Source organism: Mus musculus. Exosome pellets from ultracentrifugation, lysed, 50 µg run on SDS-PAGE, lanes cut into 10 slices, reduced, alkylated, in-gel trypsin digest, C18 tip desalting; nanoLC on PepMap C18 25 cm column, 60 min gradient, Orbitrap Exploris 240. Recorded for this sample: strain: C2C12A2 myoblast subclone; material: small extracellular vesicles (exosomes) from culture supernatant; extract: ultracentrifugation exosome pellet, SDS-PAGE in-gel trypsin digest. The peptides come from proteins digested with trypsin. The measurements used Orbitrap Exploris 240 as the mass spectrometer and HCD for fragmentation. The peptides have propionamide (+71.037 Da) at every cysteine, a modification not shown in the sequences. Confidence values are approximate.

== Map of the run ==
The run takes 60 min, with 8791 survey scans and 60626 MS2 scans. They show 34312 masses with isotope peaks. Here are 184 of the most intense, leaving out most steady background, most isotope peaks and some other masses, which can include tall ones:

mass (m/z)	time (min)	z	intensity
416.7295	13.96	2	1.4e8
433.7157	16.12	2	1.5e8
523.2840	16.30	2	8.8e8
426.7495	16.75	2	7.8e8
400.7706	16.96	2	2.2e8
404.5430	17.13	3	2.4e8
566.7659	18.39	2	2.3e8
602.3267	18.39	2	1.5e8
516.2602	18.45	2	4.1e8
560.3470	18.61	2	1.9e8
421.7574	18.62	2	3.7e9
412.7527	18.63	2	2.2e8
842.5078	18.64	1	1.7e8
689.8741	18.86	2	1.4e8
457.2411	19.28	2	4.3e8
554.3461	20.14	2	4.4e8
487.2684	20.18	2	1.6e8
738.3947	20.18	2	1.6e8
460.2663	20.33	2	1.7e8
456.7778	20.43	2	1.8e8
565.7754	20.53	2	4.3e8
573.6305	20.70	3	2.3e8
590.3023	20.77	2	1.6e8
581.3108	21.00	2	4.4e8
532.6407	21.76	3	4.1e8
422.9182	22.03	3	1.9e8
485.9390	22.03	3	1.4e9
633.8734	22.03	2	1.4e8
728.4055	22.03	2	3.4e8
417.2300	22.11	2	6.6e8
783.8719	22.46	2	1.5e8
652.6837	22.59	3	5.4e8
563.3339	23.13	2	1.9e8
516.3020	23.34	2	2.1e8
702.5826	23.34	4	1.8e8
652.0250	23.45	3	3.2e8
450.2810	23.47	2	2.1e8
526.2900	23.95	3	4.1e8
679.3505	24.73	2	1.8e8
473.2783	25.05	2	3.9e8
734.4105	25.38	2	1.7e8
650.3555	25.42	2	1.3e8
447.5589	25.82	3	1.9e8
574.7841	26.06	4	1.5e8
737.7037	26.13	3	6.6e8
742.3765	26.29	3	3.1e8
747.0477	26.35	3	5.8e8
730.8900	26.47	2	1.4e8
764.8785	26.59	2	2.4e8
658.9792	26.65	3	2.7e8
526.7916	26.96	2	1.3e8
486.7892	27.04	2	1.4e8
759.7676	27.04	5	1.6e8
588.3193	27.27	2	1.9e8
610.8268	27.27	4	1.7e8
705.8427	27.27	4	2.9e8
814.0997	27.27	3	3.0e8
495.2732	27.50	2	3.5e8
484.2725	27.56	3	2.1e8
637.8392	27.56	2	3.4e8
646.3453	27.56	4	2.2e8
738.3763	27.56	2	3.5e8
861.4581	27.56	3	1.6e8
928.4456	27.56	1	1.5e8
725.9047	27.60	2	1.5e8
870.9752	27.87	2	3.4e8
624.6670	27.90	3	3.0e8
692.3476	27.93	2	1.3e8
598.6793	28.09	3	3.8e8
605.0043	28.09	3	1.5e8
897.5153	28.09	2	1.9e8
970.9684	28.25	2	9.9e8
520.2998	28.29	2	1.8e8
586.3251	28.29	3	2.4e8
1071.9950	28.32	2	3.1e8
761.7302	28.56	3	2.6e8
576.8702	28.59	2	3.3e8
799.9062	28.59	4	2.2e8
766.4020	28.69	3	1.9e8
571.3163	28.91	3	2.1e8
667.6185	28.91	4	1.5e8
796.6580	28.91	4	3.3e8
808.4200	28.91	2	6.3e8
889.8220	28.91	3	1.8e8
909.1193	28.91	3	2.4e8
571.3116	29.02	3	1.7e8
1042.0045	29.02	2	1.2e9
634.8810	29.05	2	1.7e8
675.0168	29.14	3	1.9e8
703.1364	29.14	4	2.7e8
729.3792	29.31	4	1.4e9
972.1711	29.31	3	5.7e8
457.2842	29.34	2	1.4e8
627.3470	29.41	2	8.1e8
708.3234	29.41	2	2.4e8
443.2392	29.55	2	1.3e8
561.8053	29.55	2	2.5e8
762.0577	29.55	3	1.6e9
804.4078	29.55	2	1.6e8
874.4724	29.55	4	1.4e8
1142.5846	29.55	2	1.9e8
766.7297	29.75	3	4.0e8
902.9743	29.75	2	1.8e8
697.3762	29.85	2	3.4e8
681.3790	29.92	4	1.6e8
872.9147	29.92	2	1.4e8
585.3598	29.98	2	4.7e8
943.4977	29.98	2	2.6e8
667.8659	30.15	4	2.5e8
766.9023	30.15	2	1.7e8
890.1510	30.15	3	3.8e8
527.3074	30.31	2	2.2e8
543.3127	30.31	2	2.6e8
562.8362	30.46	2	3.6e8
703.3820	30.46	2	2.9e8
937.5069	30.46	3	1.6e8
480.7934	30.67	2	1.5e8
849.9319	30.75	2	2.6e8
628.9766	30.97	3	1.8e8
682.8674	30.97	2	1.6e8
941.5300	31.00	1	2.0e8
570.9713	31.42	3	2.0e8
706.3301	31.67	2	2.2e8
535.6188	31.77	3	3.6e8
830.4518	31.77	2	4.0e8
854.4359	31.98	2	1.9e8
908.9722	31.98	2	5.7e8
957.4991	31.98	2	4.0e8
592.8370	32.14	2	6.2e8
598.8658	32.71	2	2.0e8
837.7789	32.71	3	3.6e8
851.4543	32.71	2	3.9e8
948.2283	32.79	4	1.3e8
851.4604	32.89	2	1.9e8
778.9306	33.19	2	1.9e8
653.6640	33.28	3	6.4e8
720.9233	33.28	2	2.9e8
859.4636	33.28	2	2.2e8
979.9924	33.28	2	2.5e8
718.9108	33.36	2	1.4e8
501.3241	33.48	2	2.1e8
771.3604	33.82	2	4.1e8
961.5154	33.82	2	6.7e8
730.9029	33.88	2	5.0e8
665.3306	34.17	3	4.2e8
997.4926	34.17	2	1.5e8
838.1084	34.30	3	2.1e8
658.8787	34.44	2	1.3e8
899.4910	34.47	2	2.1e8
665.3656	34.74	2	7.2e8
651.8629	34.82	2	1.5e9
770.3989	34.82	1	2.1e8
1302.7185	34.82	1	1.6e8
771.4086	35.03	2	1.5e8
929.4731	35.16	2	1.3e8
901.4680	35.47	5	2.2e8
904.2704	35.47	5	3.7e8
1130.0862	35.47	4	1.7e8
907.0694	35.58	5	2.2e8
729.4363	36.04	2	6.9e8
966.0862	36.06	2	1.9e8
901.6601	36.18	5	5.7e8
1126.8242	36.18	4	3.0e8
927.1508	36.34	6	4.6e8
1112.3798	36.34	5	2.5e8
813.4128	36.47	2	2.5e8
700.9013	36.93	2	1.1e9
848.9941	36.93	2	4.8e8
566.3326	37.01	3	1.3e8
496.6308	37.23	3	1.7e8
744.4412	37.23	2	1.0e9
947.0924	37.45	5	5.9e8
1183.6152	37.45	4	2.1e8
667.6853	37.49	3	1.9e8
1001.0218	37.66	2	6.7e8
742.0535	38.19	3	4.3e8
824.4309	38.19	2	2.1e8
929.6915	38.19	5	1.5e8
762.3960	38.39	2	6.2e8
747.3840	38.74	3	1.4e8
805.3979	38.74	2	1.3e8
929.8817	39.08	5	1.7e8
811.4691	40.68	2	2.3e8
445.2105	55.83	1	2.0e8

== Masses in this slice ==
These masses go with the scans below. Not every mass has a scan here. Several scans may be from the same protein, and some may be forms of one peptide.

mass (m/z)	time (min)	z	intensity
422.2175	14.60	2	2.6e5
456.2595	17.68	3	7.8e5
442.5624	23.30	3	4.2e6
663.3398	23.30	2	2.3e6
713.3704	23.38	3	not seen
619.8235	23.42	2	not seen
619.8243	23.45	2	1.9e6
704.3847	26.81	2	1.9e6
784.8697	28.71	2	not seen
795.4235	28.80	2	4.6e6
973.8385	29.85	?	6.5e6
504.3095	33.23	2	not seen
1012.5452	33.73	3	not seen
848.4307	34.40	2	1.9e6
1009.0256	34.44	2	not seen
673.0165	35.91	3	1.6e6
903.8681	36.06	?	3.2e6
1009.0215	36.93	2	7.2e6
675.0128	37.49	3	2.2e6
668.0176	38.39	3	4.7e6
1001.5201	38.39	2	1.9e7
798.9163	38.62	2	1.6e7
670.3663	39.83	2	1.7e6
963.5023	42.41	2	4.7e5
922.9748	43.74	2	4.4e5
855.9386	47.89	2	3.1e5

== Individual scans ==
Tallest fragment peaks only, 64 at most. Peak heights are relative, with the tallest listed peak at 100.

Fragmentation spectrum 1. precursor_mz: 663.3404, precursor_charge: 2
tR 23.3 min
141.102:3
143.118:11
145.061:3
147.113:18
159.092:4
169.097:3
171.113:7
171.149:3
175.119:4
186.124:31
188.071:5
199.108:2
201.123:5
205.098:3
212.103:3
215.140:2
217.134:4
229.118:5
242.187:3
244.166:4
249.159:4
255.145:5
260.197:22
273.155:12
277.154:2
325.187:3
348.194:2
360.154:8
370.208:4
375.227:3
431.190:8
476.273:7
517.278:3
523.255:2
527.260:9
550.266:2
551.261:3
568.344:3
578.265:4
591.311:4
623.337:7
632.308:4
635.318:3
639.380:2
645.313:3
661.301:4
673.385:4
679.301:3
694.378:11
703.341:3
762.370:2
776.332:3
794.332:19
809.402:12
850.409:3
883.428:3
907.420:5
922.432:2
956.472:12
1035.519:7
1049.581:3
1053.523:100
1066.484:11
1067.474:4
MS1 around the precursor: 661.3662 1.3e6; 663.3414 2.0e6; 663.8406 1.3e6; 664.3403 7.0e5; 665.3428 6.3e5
ID: SGKPFDAFTDLK
Estimated confidence: near certain, 99%
Alternatives: nothing close
Protein: Vitronectin (Vtn, P29788)
Identified fragments: 145.061 = b2, 147.113 = y1, 186.124 = GK internal, 201.123 = DL-CO internal, 229.118 = DL internal, 242.187 = y2-H2O, 255.145 = b3-H2O, 260.197 = y2, 273.155 = b3, 360.154 = PFD internal, 370.208 = b4, 375.227 = y3, 431.190 = PFDA internal, 476.273 = y4, 517.278 = b5, 578.265 = PFDAF internal, 591.311 = y10^2, 623.337 = y5, 632.308 = b6, 694.378 = y6, 703.341 = b7, 809.402 = y7, 850.409 = b8, 956.472 = y8, 1035.519 = y9-H2O, 1053.523 = y9, 1066.484 = b10

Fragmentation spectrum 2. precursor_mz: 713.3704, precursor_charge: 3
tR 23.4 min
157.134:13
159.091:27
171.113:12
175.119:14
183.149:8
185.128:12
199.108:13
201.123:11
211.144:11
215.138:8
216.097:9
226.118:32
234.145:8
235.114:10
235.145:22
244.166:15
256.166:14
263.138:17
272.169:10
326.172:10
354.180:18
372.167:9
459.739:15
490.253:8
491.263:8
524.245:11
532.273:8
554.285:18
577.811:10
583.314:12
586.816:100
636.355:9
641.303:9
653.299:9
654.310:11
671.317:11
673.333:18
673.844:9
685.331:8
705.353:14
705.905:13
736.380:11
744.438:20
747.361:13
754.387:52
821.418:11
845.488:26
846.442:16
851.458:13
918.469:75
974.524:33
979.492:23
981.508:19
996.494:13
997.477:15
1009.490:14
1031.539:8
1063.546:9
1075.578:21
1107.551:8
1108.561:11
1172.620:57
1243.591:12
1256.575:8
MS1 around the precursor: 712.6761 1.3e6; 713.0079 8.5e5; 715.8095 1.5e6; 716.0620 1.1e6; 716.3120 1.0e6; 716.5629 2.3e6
ID: FSHPTALPQQLPSQQLMSK
Estimated confidence: near certain, 99%
Alternatives: nothing close
Protein: La-related protein 1 (Larp1, Q6ZQ58)
Identified fragments: 234.145 = y2, 235.114 = b4^2, 354.180 = PQQ internal, 372.167 = b3, 459.739 = y8^2, 490.253 = b9^2, 554.285 = b10^2, 641.303 = b6, 685.331 = PSQQLM internal, 736.380 = b7-H2O, 754.387 = b7, 821.418 = y7, 918.469 = y8, 979.492 = b9, 996.494 = b18^2, 1107.551 = b10

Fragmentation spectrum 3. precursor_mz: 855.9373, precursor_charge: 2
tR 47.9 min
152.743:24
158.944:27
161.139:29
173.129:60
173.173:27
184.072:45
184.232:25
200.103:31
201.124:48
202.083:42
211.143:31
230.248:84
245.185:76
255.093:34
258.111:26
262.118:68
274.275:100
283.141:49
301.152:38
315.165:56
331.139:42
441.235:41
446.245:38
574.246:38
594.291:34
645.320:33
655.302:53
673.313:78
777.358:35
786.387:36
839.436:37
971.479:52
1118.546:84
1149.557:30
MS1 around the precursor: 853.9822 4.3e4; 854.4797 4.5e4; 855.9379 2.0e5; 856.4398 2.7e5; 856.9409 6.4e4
ID: AGATSEGVLANFFNSLL
Estimated confidence: near certain, 99%
Alternatives: nothing close
Protein: Cytoplasmic dynein 1 light intermediate chain 1 (Dync1li1, Q8R1Q8)
Identified fragments: 200.103 = b3, 245.185 = y2, 283.141 = b4-H2O, 301.152 = b4, 315.165 = NSL internal, 574.246 = b7, 645.320 = a8, 655.302 = b8-H2O, 673.313 = b8, 971.479 = b11, 1118.546 = b12

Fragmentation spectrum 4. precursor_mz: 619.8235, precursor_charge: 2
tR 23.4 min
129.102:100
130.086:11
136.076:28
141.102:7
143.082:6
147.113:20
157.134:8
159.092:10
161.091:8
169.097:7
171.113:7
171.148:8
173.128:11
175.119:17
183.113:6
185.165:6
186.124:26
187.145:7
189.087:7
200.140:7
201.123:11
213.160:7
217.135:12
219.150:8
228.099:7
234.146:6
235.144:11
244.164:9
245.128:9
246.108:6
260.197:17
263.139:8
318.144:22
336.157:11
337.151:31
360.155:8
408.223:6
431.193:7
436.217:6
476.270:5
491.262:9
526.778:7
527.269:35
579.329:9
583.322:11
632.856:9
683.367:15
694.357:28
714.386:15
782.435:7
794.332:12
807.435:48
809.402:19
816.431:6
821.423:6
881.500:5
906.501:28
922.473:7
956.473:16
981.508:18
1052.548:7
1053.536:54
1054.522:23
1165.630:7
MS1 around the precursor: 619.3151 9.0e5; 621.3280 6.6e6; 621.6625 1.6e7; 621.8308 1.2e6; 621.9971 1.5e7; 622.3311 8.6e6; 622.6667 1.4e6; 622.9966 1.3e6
Compared with scan 1, the neutral mass is about 87.03 Da lighter. The peaks in common include that scan's y1, y2, y4, y7, y8 and y9. Moved by the same mass: scan 1's b3 to 186.124 (b2 here).
ID: GKPFDAFTDLK
Estimated confidence: near certain, 99%
Alternatives: nothing close
Protein: Vitronectin (Vtn, P29788)
Identified fragments: 129.102 = y1-H2O, 130.086 = y1-NH3, 147.113 = y1, 169.097 = b2-NH3, 186.124 = b2, 260.197 = y2, 360.155 = PFD internal, 431.193 = PFDA internal, 476.270 = y4, 527.269 = y9^2, 809.402 = y7, 956.473 = y8, 1053.536 = y9

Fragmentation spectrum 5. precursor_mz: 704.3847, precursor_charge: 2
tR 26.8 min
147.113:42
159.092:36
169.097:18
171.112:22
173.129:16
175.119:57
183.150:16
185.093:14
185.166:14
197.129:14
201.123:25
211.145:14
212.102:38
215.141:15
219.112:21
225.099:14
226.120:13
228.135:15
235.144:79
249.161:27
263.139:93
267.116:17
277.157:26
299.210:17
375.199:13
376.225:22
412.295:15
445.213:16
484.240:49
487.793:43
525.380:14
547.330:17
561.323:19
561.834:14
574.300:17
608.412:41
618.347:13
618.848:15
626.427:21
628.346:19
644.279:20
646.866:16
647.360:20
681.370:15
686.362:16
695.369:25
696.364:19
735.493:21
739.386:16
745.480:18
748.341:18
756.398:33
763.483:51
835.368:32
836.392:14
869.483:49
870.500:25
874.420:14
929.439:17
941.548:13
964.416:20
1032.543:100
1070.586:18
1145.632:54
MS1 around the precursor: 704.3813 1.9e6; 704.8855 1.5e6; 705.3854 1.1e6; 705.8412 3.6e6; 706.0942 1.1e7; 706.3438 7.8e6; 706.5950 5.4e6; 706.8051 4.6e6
ID: VYIYLQRPAGID
Estimated confidence: likely, 80%
Alternatives: nothing close
Protein: Integrin alpha-5 (Itga5, P11688), if the peptide is right
Identified fragments: 226.120 = PAG internal, 235.144 = a2, 263.139 = b2, 376.225 = b3, 628.346 = y6, 756.398 = y7, 869.483 = y8, 1032.543 = y9, 1145.632 = y10

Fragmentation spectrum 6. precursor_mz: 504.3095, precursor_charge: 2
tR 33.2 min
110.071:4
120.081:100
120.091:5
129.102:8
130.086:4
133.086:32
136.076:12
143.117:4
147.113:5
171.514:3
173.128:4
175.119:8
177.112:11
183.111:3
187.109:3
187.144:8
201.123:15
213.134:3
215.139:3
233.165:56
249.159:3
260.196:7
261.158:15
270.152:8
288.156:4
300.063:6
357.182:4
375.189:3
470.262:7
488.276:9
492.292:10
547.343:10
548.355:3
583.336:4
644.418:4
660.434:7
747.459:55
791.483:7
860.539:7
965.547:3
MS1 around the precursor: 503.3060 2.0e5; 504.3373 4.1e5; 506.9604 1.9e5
ID: FLSLSSLLK
Estimated confidence: near certain, 99%
Alternatives: nothing close
Protein: Glycosyltransferase 8 domain-containing protein 1 (Glt8d1, Q6NSU3)
Identified fragments: 120.081 = immonium F, 129.102 = y1-H2O, 130.086 = y1-NH3, 147.113 = y1, 173.128 = LS-CO internal, 183.111 = LS-H2O internal, 201.123 = LS internal, 233.165 = a2, 260.196 = y2, 261.158 = b2, 288.156 = SLS internal, 375.189 = SLSS internal, 547.343 = y5, 660.434 = y6, 747.459 = y7, 860.539 = y8

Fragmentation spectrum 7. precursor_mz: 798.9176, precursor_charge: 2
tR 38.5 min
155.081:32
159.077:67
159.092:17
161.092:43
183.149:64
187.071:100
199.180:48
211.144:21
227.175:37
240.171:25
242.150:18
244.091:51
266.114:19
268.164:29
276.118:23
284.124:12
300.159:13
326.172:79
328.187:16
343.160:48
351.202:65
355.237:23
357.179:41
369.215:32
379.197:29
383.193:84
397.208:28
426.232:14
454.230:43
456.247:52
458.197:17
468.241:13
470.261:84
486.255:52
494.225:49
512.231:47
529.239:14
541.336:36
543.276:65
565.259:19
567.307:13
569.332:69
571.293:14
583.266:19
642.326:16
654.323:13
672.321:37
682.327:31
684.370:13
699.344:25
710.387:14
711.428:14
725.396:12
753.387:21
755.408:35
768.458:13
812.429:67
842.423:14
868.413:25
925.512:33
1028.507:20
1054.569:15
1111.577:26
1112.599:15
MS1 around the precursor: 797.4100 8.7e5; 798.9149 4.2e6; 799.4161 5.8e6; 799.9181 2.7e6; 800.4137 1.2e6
ID: LIQDVWGIEGPIDAA
Estimated confidence: near certain, 99%
Alternatives: nothing close
Protein: Vitronectin (Vtn, P29788)
Identified fragments: 159.092 = immonium W, 161.092 = y2, 199.180 = a2, 227.175 = b2, 266.114 = EGP-H2O internal, 268.164 = GPI internal, 276.118 = y3, 284.124 = EGP internal, 326.172 = PID internal, 343.160 = QDV internal, 355.237 = b3, 357.179 = IQD internal, 383.193 = GPID internal, 397.208 = IEGP internal, 456.247 = IQDV internal, 468.241 = y5-H2O, 470.261 = b4, 486.255 = y5, 529.239 = QDVW internal, 541.336 = a5, 543.276 = y6, 569.332 = b5, 672.321 = y7, 755.408 = b6, 812.429 = b7, 842.423 = y9, 925.512 = b8, 1028.507 = y10, 1111.577 = b10

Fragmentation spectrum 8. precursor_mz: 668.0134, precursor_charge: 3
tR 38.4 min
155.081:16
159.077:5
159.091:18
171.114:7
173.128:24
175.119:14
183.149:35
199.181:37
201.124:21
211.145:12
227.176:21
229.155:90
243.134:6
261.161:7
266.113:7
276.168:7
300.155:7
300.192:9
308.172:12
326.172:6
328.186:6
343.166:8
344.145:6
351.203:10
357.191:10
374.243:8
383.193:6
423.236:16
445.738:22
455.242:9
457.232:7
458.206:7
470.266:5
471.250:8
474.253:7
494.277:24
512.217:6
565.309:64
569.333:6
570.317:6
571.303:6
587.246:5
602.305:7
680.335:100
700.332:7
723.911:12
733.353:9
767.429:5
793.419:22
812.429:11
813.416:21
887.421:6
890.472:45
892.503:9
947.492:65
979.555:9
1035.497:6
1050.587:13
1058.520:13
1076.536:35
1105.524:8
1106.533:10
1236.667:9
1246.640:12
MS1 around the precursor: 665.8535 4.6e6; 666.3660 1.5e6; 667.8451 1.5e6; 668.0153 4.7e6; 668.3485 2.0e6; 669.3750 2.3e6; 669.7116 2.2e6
ID: LIQ(+0.98)DVWGIEGPIDAAFTR
Estimated confidence: very likely, 85%
Alternatives: LIQDVWGIEGPIDAAFTR isolated at M+1 (long shot, 5%)
Protein: Vitronectin (Vtn, P29788)
Identified fragments (top candidate): 155.081 = GP internal, 159.091 = immonium W, 171.114 = GI internal, 175.119 = y1, 183.149 = PI-CO internal, 199.181 = a2, 211.145 = PI internal, 227.176 = b2, 243.134 = IQ(+0.98) internal, 276.168 = y2, 300.155 = GIE internal, 326.172 = PID internal, 344.145 = Q(+0.98)DV internal, 357.191 = WGI internal, 383.193 = GPID internal, 423.236 = y3, 445.738 = y8^2, 457.232 = IQ(+0.98)DV internal, 458.206 = DVWG internal, 471.250 = b4, 474.253 = y9^2, 494.277 = y4, 565.309 = y5, 570.317 = b5, 680.335 = y6, 793.419 = y7, 813.416 = b7, 890.472 = y8, 947.492 = y9, 1058.520 = y10-H2O, 1076.536 = y10, 1246.640 = y12

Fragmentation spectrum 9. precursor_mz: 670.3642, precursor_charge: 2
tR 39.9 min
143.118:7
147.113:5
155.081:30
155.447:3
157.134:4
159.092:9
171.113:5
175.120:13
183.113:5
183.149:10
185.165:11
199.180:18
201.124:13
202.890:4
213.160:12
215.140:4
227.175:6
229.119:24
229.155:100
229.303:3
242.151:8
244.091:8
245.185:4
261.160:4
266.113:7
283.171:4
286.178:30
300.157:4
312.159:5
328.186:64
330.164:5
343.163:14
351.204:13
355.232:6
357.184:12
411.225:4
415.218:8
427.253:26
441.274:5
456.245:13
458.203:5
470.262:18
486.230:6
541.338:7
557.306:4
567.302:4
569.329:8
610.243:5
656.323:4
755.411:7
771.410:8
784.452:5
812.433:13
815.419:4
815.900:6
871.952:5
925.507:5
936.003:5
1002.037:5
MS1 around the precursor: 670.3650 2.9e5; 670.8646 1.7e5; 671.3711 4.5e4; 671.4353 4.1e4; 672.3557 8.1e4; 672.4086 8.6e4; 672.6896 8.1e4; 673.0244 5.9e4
Relative to scan 7, this peptide measures about 257.11 Da lighter. Shared peaks include that scan's b2, b3, b4, b5, b6, b7 and b8. Shifted by that mass: scan 7's y5 to 229.155 (y2 here), y6 to 286.178 (y3 here), y7 to 415.218 (y4 here), y10 to 771.410 (y7 here).
ID: LIQDVWGIEGPI
Estimated confidence: near certain, 99%
Alternatives: nothing close
Protein: Vitronectin (Vtn, P29788)
Identified fragments: 159.092 = immonium W, 199.180 = a2, 227.175 = b2, 229.155 = y2, 286.178 = y3, 300.157 = GIE internal, 343.163 = QDV internal, 355.232 = b3, 415.218 = y4, 456.245 = IQDV internal, 458.203 = DVWG internal, 470.262 = b4, 541.338 = a5, 569.329 = b5, 755.411 = b6, 771.410 = y7, 812.433 = b7, 925.507 = b8

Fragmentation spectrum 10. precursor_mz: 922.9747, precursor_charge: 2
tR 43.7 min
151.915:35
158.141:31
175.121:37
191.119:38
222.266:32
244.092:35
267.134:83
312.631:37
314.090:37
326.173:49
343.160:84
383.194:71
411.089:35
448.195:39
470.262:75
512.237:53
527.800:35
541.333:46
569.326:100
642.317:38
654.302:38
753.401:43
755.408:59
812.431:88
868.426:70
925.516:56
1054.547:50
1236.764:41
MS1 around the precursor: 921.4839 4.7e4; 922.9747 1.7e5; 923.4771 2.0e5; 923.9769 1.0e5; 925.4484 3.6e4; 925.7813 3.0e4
Compared with scan 7, this peptide measures about 248.11 Da heavier. Shared peaks include scan 7's b4, b5, b6, b7 and b8.
ID: LIQDVWGIEGPIDAAFT
Estimated confidence: very likely, 90%
Alternatives: nothing close
Protein: Vitronectin (Vtn, P29788)
Identified fragments: 267.134 = y2, 326.173 = PID internal, 343.160 = QDV internal, 383.194 = GPID internal, 470.262 = b4, 541.333 = a5, 569.326 = b5, 755.408 = b6, 812.431 = b7, 925.516 = b8, 1054.547 = b9

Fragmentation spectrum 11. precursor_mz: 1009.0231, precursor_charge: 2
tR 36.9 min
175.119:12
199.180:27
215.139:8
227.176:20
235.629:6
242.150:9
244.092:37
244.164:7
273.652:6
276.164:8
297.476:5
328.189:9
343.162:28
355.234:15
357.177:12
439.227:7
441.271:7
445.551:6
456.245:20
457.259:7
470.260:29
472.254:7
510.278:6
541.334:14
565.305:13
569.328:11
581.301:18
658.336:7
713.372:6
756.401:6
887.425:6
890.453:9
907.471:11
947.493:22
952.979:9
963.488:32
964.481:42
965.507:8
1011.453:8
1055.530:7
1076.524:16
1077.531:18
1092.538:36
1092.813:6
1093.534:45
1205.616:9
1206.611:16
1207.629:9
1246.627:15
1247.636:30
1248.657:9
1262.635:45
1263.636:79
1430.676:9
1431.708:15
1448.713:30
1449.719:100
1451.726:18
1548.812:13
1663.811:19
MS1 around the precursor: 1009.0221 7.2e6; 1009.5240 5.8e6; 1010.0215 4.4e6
Against scan 8, this peptide measures about 15.01 Da heavier. Shared peaks include scan 8's b2, y1, y2 and y5.
ID: LIQDVWGIEGP(+15.99)IDAAFTR
Estimated confidence: toss-up, 50%
Alternatives: nothing close
Protein: Vitronectin (Vtn, P29788), if the peptide is right
Identified fragments: 175.119 = y1, 199.180 = a2, 227.176 = b2, 276.164 = y2, 343.162 = QDV internal, 355.234 = b3, 357.177 = IQD internal, 456.245 = IQDV internal, 470.260 = b4, 541.334 = a5, 565.305 = y5, 569.328 = b5, 887.425 = y16-NH3^2, 963.488 = y9, 1092.538 = y10, 1093.534 = y10 M+1, 1205.616 = y11, 1206.611 = b11-H2O, 1262.635 = y12, 1448.713 = y13

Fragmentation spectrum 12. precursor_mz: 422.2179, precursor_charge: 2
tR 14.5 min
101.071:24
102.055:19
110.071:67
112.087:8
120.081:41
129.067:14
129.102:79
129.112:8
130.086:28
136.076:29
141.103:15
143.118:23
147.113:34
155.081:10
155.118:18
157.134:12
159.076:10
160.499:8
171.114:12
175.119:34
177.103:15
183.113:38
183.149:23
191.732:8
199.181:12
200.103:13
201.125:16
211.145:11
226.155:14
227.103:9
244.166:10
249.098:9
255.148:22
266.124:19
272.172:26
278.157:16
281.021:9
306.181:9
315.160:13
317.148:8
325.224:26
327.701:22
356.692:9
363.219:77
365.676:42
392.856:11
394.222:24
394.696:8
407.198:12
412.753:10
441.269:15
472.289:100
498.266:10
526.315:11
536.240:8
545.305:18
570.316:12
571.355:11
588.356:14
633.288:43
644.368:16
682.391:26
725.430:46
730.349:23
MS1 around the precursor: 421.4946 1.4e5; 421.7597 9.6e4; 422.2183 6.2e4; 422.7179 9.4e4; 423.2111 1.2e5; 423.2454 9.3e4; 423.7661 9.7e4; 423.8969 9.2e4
ID: IPPEEMK
Estimated confidence: toss-up, 50%
Alternatives: LPPEEMK (toss-up, 50%)
Protein: Cytoplasmic dynein 1 light intermediate chain 1 (Dync1li1, Q8R1Q8)
Identified fragments (top candidate): 102.055 = immonium E, 129.102 = y1-H2O, 130.086 = y1-NH3, 147.113 = y1, 183.149 = a2, 211.145 = b2, 278.157 = y2, 317.148 = y5^2, 365.676 = y6^2, 407.198 = y3, 536.240 = y4, 633.288 = y5, 730.349 = y6

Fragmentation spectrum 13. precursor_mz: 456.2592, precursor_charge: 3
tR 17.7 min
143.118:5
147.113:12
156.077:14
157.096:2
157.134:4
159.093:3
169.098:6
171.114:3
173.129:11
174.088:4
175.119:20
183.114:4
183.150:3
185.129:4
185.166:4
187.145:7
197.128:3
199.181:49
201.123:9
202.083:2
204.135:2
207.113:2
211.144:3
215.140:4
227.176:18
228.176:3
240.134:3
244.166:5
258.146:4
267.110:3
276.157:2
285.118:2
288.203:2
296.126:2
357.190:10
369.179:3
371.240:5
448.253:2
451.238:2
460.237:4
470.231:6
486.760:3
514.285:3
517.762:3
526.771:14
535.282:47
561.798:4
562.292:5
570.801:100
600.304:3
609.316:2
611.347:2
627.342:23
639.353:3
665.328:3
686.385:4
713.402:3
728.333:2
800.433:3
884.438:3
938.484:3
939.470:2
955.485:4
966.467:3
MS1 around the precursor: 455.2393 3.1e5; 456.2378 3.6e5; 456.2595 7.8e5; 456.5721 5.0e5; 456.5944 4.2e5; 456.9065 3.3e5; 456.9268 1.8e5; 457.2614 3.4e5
ID: IIAPANMERPVR
Estimated confidence: near certain, 99%
Alternatives: nothing close
Protein: Abl interactor 1 (Abi1, Q8CBW3)
Identified fragments: 157.134 = IA-CO internal, 169.098 = AP internal, 175.119 = y1, 185.129 = IA internal, 197.128 = PV internal, 199.181 = a2, 227.176 = b2, 240.134 = APA internal, 357.190 = y9^3, 371.240 = y3, 451.238 = y7^2, 486.760 = y8^2, 526.771 = y9-NH3^2, 535.282 = y9^2, 561.798 = y10-H2O^2, 562.292 = y10-NH3^2, 570.801 = y10^2, 627.342 = y11^2, 639.353 = y5-NH3, 884.438 = y7-NH3, 955.485 = y8-NH3

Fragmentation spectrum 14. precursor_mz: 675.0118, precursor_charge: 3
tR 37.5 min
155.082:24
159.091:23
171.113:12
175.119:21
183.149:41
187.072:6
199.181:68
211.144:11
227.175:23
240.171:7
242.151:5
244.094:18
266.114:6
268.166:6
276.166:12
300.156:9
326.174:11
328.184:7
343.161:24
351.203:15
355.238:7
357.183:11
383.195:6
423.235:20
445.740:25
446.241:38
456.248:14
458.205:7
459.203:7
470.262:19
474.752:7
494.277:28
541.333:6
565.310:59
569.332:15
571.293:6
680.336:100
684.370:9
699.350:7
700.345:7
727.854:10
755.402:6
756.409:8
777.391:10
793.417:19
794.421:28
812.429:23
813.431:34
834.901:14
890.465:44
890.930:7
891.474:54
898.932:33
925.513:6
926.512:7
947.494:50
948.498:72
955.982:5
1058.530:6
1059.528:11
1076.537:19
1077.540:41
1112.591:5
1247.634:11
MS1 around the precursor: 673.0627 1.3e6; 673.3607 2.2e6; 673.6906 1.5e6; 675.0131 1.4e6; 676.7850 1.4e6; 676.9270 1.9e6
Relative to scan 8, the neutral mass is about 21.00 Da heavier. Recurring here: that scan's y3, y4, y5, y6, y7, y8, y8^2 and y9.
ID: LIQDVWGIEGPIDAAFTR with a sodium ion in place of a proton (+21.982 Da); the site is not settled
Estimated confidence: very likely, 90%
Alternatives: nothing close
Protein: Vitronectin (Vtn, P29788)
Identified fragments: 155.082 = GP internal, 159.091 = immonium W, 171.113 = GI internal, 175.119 = y1, 183.149 = PI-CO internal, 187.072 = DA internal, 199.181 = a2, 211.144 = PI internal, 227.175 = b2, 242.151 = IQ internal, 244.094 = QD internal, 268.166 = GPI internal, 276.166 = y2, 300.156 = IDA internal, 343.161 = QDV internal, 355.238 = b3, 383.195 = GPID internal, 423.235 = y3, 445.740 = y8^2, 456.248 = IQDV internal, 458.205 = DVWG internal, 470.262 = b4, 494.277 = y4, 541.333 = a5, 565.310 = y5, 569.332 = b5, 680.336 = y6, 727.854 = y13^2, 755.402 = b6, 777.391 = y14^2, 793.417 = y7, 794.421 = b7-H2O, 812.429 = b7, 834.901 = y15^2, 890.465 = y8, 898.932 = y16^2, 925.513 = b8, 947.494 = y9, 1058.530 = b9-H2O, 1076.537 = b9

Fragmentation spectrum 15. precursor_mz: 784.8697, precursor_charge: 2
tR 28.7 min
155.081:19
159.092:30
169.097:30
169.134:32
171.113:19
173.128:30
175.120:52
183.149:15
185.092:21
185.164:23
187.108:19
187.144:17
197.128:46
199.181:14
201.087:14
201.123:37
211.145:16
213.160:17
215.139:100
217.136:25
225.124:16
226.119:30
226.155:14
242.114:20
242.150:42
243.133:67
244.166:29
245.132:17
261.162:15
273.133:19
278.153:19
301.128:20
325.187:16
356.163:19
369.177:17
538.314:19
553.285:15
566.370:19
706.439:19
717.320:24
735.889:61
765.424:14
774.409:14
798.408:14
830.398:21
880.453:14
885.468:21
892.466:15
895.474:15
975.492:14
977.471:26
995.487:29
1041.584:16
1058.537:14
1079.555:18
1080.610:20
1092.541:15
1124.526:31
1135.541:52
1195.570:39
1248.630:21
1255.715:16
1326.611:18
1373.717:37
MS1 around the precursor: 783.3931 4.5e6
ID: EIMAEDDQVFLMK
Estimated confidence: near certain, 99%
Alternatives: nothing close
Protein: Cytoplasmic dynein 1 light intermediate chain 1 (Dync1li1, Q8R1Q8)
Identified fragments: 215.139 = a2, 225.124 = b2-H2O, 243.133 = b2, 278.153 = y2, 356.163 = b3-H2O, 538.314 = y4, 765.424 = y6, 880.453 = y7, 977.471 = y8-H2O, 995.487 = y8, 1124.526 = y9, 1195.570 = y10, 1326.611 = y11

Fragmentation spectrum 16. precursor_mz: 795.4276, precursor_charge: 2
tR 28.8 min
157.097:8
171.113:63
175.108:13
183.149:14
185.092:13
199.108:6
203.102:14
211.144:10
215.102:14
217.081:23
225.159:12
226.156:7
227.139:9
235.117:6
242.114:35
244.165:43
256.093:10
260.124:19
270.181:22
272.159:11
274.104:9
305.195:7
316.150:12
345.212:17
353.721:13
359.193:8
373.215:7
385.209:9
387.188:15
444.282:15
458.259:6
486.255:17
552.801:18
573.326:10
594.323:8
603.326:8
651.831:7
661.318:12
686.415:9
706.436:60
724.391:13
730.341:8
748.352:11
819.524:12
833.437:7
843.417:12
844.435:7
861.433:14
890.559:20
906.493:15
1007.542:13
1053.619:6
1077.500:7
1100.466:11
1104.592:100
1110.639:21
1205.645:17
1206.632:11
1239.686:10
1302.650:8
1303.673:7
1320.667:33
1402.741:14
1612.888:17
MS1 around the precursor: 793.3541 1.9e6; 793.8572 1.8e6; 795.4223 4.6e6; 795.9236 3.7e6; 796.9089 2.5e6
ID: GLVDTPTGYIESLPK
Estimated confidence: near certain, 99%
Alternatives: nothing close
Protein: Nucleosome assembly protein 1-like 1 (Nap1l1, P28656)
Identified fragments: 171.113 = b2, 183.149 = LP-CO internal, 199.108 = TP internal, 211.144 = LP internal, 215.102 = VD internal, 217.081 = DT internal, 226.156 = y2-H2O, 227.139 = y2-NH3, 244.165 = y2, 270.181 = b3, 316.150 = VDT internal, 385.209 = b4, 444.282 = y4, 458.259 = a5, 486.255 = b5, 552.801 = y10^2, 573.326 = y5, 594.323 = y11-H2O^2, 603.326 = y11^2, 651.831 = y12-H2O^2, 661.318 = PTGYIE internal, 686.415 = y6, 906.493 = y8, 1007.542 = y9, 1104.592 = y10, 1205.645 = y11, 1302.650 = y12-H2O, 1320.667 = y12

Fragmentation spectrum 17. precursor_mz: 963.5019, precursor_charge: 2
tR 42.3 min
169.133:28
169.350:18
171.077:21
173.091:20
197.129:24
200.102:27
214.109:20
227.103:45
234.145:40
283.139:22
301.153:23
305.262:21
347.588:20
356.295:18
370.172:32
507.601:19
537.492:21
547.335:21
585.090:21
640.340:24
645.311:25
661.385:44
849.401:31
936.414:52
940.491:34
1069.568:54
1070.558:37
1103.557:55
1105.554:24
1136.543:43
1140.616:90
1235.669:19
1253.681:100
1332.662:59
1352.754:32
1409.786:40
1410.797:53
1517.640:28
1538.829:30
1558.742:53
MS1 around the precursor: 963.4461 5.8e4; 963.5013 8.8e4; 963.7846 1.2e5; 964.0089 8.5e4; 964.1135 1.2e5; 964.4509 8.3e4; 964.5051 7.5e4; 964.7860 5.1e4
ID: AGATSEGVLANFFNSLLSK
Estimated confidence: near certain, 99%
Alternatives: nothing close
Protein: Cytoplasmic dynein 1 light intermediate chain 1 (Dync1li1, Q8R1Q8)
Identified fragments: 173.091 = AT internal, 200.102 = b3, 234.145 = y2, 283.139 = b4-H2O, 301.153 = b4, 370.172 = b5-H2O, 547.335 = y5, 661.385 = y6, 1069.568 = y9, 1140.616 = y10, 1235.669 = y11-H2O, 1253.681 = y11, 1352.754 = y12, 1409.786 = y13, 1410.797 = y13 M+1, 1538.829 = y14

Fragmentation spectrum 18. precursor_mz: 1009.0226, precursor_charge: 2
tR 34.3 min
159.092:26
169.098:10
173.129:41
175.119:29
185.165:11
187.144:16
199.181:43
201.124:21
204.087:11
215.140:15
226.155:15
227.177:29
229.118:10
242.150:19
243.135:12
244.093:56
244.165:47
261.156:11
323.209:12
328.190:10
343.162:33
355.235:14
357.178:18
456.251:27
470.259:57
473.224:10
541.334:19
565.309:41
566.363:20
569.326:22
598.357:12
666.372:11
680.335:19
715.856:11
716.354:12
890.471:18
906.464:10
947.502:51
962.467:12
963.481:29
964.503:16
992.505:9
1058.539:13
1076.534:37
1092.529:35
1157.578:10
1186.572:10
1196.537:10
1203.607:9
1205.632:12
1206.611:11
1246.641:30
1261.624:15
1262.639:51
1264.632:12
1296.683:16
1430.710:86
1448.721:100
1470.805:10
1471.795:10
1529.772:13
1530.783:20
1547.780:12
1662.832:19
ID: LIQDVW(+15.99)GIEGPIDAAFTR
Estimated confidence: long shot, 30%
Alternatives: nothing close
Protein: Vitronectin (Vtn, P29788), if the peptide is right
Identified fragments: 159.092 = immonium W, 175.119 = y1, 199.181 = a2, 201.124 = ID-CO internal, 215.140 = IE-CO internal, 227.177 = b2, 229.118 = ID internal, 242.150 = IQ internal, 243.135 = IE internal, 244.093 = QD internal, 343.162 = QDV internal, 355.235 = b3, 357.178 = IQD internal, 470.259 = b4, 541.334 = a5, 565.309 = y5, 569.326 = b5, 680.335 = y6, 715.856 = y13-H2O^2, 716.354 = y13-NH3^2, 890.471 = y8, 947.502 = y9, 1058.539 = y10-H2O, 1076.534 = y10, 1206.611 = b11-H2O, 1246.641 = y12, 1430.710 = y13-H2O, 1448.721 = y13, 1529.772 = y14-H2O, 1530.783 = y14-NH3, 1547.780 = y14, 1662.832 = y15

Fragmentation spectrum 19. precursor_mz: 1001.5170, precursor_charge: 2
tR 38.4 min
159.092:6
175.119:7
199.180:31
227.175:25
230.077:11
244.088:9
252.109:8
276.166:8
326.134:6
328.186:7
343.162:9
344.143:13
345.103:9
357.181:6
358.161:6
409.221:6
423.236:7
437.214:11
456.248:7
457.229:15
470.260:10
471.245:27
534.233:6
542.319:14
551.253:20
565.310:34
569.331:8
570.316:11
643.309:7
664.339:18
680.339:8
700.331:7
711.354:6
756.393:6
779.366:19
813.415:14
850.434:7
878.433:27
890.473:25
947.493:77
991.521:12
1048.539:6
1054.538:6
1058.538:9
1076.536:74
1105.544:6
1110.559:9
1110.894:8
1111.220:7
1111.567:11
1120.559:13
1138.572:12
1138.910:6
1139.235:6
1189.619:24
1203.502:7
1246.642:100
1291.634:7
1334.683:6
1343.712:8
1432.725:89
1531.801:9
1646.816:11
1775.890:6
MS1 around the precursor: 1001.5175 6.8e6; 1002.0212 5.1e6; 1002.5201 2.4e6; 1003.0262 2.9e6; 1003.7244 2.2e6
The same neutral mass as scan 8, at another charge and at about the same time. Shared peaks include that scan's y2, y3, y5, y6, y8, y9, y10 and y12.
ID: LIQ(+0.98)DVWGIEGPIDAAFTR
Estimated confidence: near certain, 99%
Alternatives: nothing close
Protein: Vitronectin (Vtn, P29788)
Identified fragments: 159.092 = immonium W, 175.119 = y1, 199.180 = a2, 227.175 = b2, 276.166 = y2, 344.143 = Q(+0.98)DV internal, 358.161 = IQ(+0.98)D internal, 423.236 = y3, 457.229 = IQ(+0.98)DV internal, 471.245 = b4, 542.319 = a5, 565.310 = y5, 570.316 = b5, 680.339 = y6, 756.393 = b6, 813.415 = b7, 890.473 = y8, 947.493 = y9, 1058.538 = y10-H2O, 1076.536 = y10, 1189.619 = y11, 1246.642 = y12, 1432.725 = y13, 1531.801 = y14, 1646.816 = y15

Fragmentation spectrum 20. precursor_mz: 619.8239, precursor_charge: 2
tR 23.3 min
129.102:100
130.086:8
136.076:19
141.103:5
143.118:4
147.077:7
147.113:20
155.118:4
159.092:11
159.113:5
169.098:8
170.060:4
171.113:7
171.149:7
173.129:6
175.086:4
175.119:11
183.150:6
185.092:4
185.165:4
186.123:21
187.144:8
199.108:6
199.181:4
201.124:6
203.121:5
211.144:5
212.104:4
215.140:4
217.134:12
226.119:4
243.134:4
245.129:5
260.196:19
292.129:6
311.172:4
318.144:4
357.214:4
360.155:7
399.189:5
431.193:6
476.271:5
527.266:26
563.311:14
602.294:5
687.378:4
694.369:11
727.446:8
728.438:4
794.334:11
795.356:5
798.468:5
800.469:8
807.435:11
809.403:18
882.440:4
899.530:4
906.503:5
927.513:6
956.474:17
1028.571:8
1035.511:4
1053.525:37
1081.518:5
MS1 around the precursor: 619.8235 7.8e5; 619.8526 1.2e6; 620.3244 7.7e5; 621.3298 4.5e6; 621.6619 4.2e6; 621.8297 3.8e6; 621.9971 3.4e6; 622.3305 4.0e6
Same precursor as scan 4 and at about the same time. The peaks in common include scan 4's b2, y1, y2, y4, y7, y8, y9 and y9^2.
ID: GKPFDAFTDLK
Estimated confidence: near certain, 99%
Alternatives: nothing close
Protein: Vitronectin (Vtn, P29788)
Identified fragments: 129.102 = y1-H2O, 130.086 = y1-NH3, 147.113 = y1, 169.098 = b2-NH3, 186.123 = b2, 260.196 = y2, 357.214 = y3-H2O, 360.155 = PFD internal, 431.193 = PFDA internal, 476.271 = y4, 527.266 = y9^2, 809.403 = y7, 956.474 = y8, 1035.511 = y9-H2O, 1053.525 = y9

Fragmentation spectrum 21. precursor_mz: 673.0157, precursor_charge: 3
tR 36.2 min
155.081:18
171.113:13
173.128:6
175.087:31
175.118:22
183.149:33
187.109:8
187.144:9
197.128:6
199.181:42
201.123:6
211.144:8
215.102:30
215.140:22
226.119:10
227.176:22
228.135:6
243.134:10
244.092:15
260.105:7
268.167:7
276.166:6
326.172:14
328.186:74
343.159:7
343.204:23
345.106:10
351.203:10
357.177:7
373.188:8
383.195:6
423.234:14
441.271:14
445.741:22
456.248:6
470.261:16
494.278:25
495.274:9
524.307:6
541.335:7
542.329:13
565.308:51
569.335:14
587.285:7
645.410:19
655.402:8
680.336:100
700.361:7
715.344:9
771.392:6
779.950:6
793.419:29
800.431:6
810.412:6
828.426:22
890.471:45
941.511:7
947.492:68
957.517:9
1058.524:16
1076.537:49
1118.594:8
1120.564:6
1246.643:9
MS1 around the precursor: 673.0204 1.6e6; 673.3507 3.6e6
Relative to scan 14, the neutral mass is about 5.99 Da lighter. Shared peaks include that scan's y3, y4, y5, y6, y7, y8, y8^2 and y9.
ID: LIQDVW(+15.99)GIEGPIDAAFTR
Estimated confidence: very likely, 90%
Alternatives: nothing close
Protein: Vitronectin (Vtn, P29788)
Identified fragments: 155.081 = GP internal, 171.113 = GI internal, 175.118 = y1, 183.149 = PI-CO internal, 187.109 = DV-CO internal, 199.181 = a2, 211.144 = PI internal, 215.102 = DV internal, 215.140 = IE-CO internal, 227.176 = b2, 243.134 = IE internal, 244.092 = QD internal, 260.105 = W(+15.99)G internal, 268.167 = GPI internal, 276.166 = y2, 326.172 = PID internal, 343.159 = QDV internal, 357.177 = IQD internal, 373.188 = W(+15.99)GI internal, 383.195 = GPID internal, 423.234 = y3, 445.741 = y8^2, 456.248 = IQDV internal, 470.261 = b4, 494.278 = y4, 541.335 = a5, 565.308 = y5, 569.335 = b5, 680.336 = y6, 793.419 = y7, 800.431 = a7, 810.412 = b7-H2O, 828.426 = b7, 890.471 = y8, 941.511 = b8, 947.492 = y9, 1058.524 = y10-H2O, 1076.537 = y10, 1246.643 = y12

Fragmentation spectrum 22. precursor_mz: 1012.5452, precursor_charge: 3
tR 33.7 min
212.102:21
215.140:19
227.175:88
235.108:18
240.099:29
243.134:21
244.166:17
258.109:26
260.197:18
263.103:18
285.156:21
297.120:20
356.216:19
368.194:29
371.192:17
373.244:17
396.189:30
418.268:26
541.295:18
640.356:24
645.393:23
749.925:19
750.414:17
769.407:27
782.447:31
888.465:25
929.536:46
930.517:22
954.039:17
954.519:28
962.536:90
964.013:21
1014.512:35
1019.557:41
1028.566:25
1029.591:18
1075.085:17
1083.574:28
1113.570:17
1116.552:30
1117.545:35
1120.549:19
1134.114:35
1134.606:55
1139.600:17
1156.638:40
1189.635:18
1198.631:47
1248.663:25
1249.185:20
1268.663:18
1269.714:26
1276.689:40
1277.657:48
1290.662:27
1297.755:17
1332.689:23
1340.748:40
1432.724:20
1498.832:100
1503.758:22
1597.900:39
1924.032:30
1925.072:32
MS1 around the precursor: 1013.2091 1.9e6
ID: LLEQGVETQNPTQVGTALQVFHNLGTLK
Estimated confidence: near certain, 99%
Alternatives: nothing close
Protein: Conserved oligomeric Golgi complex subunit 5 (Cog5, Q8C0L8)
Identified fragments: 212.102 = NP internal, 215.140 = TL internal, 227.175 = b2, 240.099 = EQ-H2O internal, 243.134 = LE internal, 258.109 = EQ internal, 260.197 = y2, 285.156 = QGV internal, 356.216 = b3, 371.192 = LEQ internal, 418.268 = y4, 541.295 = b5, 640.356 = b6, 645.393 = y6, 749.925 = y14^2, 769.407 = b7, 782.447 = y7, 929.536 = y8, 954.039 = y18-NH3^2, 962.536 = y18^2, 1019.557 = y19^2, 1075.085 = y20-NH3^2, 1083.574 = y20^2, 1134.114 = y21^2, 1134.606 = y21^2 M+1, 1139.600 = y10-NH3, 1156.638 = y10, 1189.635 = y22-H2O^2, 1198.631 = y22^2, 1269.714 = y11, 1276.689 = y24^2, 1340.748 = y12, 1498.832 = y14, 1597.900 = y15, 1924.032 = y18

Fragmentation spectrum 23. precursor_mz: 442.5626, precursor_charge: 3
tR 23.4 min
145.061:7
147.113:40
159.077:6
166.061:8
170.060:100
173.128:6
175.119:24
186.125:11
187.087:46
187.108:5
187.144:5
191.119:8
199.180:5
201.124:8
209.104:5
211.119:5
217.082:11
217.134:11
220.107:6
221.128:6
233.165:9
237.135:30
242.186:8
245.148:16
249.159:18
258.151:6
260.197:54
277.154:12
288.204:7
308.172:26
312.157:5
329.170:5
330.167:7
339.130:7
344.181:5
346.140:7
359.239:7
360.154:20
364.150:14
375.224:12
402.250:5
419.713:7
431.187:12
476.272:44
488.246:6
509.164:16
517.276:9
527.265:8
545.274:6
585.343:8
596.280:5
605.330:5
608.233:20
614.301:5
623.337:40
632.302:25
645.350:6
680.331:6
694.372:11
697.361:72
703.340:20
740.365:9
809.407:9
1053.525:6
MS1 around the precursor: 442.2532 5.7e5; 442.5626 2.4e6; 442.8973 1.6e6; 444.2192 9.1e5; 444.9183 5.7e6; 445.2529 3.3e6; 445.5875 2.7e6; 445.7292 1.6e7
Same neutral mass as scan 1, in a different charge state and at about the same time. The peaks in common include scan 1's y1, y2, y3, y4, y5, y6, y7 and y9.
ID: SGKPFDAFTDLK
Estimated confidence: near certain, 99%
Alternatives: nothing close
Protein: Vitronectin (Vtn, P29788)
Identified fragments: 145.061 = b2, 147.113 = y1, 242.186 = y2-H2O, 260.197 = y2, 312.157 = TDL-H2O internal, 330.167 = TDL internal, 346.140 = FTD-H2O internal, 360.154 = PFD internal, 364.150 = FTD internal, 375.224 = y3, 476.272 = y4, 488.246 = KPFD internal, 517.276 = b5, 527.265 = y9^2, 605.330 = y5-H2O, 623.337 = y5, 632.302 = b6, 694.372 = y6, 703.340 = b7, 809.407 = y7, 1053.525 = y9

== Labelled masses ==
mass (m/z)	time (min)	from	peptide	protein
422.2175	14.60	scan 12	IPPEEMK (I or L uncertain)	Dync1li1
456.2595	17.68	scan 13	IIAPANMERPVR	Abi1
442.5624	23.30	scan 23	SGKPFDAFTDLK	Vtn
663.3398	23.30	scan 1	SGKPFDAFTDLK	Vtn
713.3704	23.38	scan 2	FSHPTALPQQLPSQQLMSK	Larp1
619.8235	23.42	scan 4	GKPFDAFTDLK	Vtn
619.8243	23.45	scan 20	GKPFDAFTDLK	Vtn
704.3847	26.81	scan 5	VYIYLQRPAGID (uncertain)	Itga5, if the peptide is right
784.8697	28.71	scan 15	EIMAEDDQVFLMK	Dync1li1
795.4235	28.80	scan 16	GLVDTPTGYIESLPK	Nap1l1
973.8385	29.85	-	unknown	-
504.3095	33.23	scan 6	FLSLSSLLK	Glt8d1
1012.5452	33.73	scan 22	LLEQGVETQNPTQVGTALQVFHNLGTLK	Cog5
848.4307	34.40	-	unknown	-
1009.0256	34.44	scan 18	LIQDVW(+15.99)GIEGPIDAAFTR (only a guess)	Vtn, if the peptide is right
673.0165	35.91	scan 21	LIQDVW(+15.99)GIEGPIDAAFTR	Vtn
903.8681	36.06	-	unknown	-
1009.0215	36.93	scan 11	LIQDVWGIEGP(+15.99)IDAAFTR (uncertain)	Vtn, if the peptide is right
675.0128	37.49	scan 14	LIQDVWGIEGPIDAAFTR + a sodium ion in place of a proton (+21.982 Da) (site open)	Vtn
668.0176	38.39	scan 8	LIQ(+0.98)DVWGIEGPIDAAFTR	Vtn
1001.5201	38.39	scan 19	LIQ(+0.98)DVWGIEGPIDAAFTR	Vtn
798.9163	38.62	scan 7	LIQDVWGIEGPIDAA	Vtn
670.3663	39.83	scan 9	LIQDVWGIEGPI	Vtn
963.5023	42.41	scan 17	AGATSEGVLANFFNSLLSK	Dync1li1
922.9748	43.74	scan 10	LIQDVWGIEGPIDAAFT	Vtn
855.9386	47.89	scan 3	AGATSEGVLANFFNSLL	Dync1li1

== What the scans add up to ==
- Scans 1, 4, 7, 8, 9, 10, 14, 19, 20, 21 and 23: 6 peptides of Vitronectin (Vtn, P29788). These scans cover residues 156-167 and 194-211 of its 478 residues. Scans 11 and 18 may belong here too.
- Scans 3, 12, 15 and 17: 4 peptides of Cytoplasmic dynein 1 light intermediate chain 1 (Dync1li1, Q8R1Q8). These scans cover residues 178-184, 366-378 and 436-454 of its 523 residues.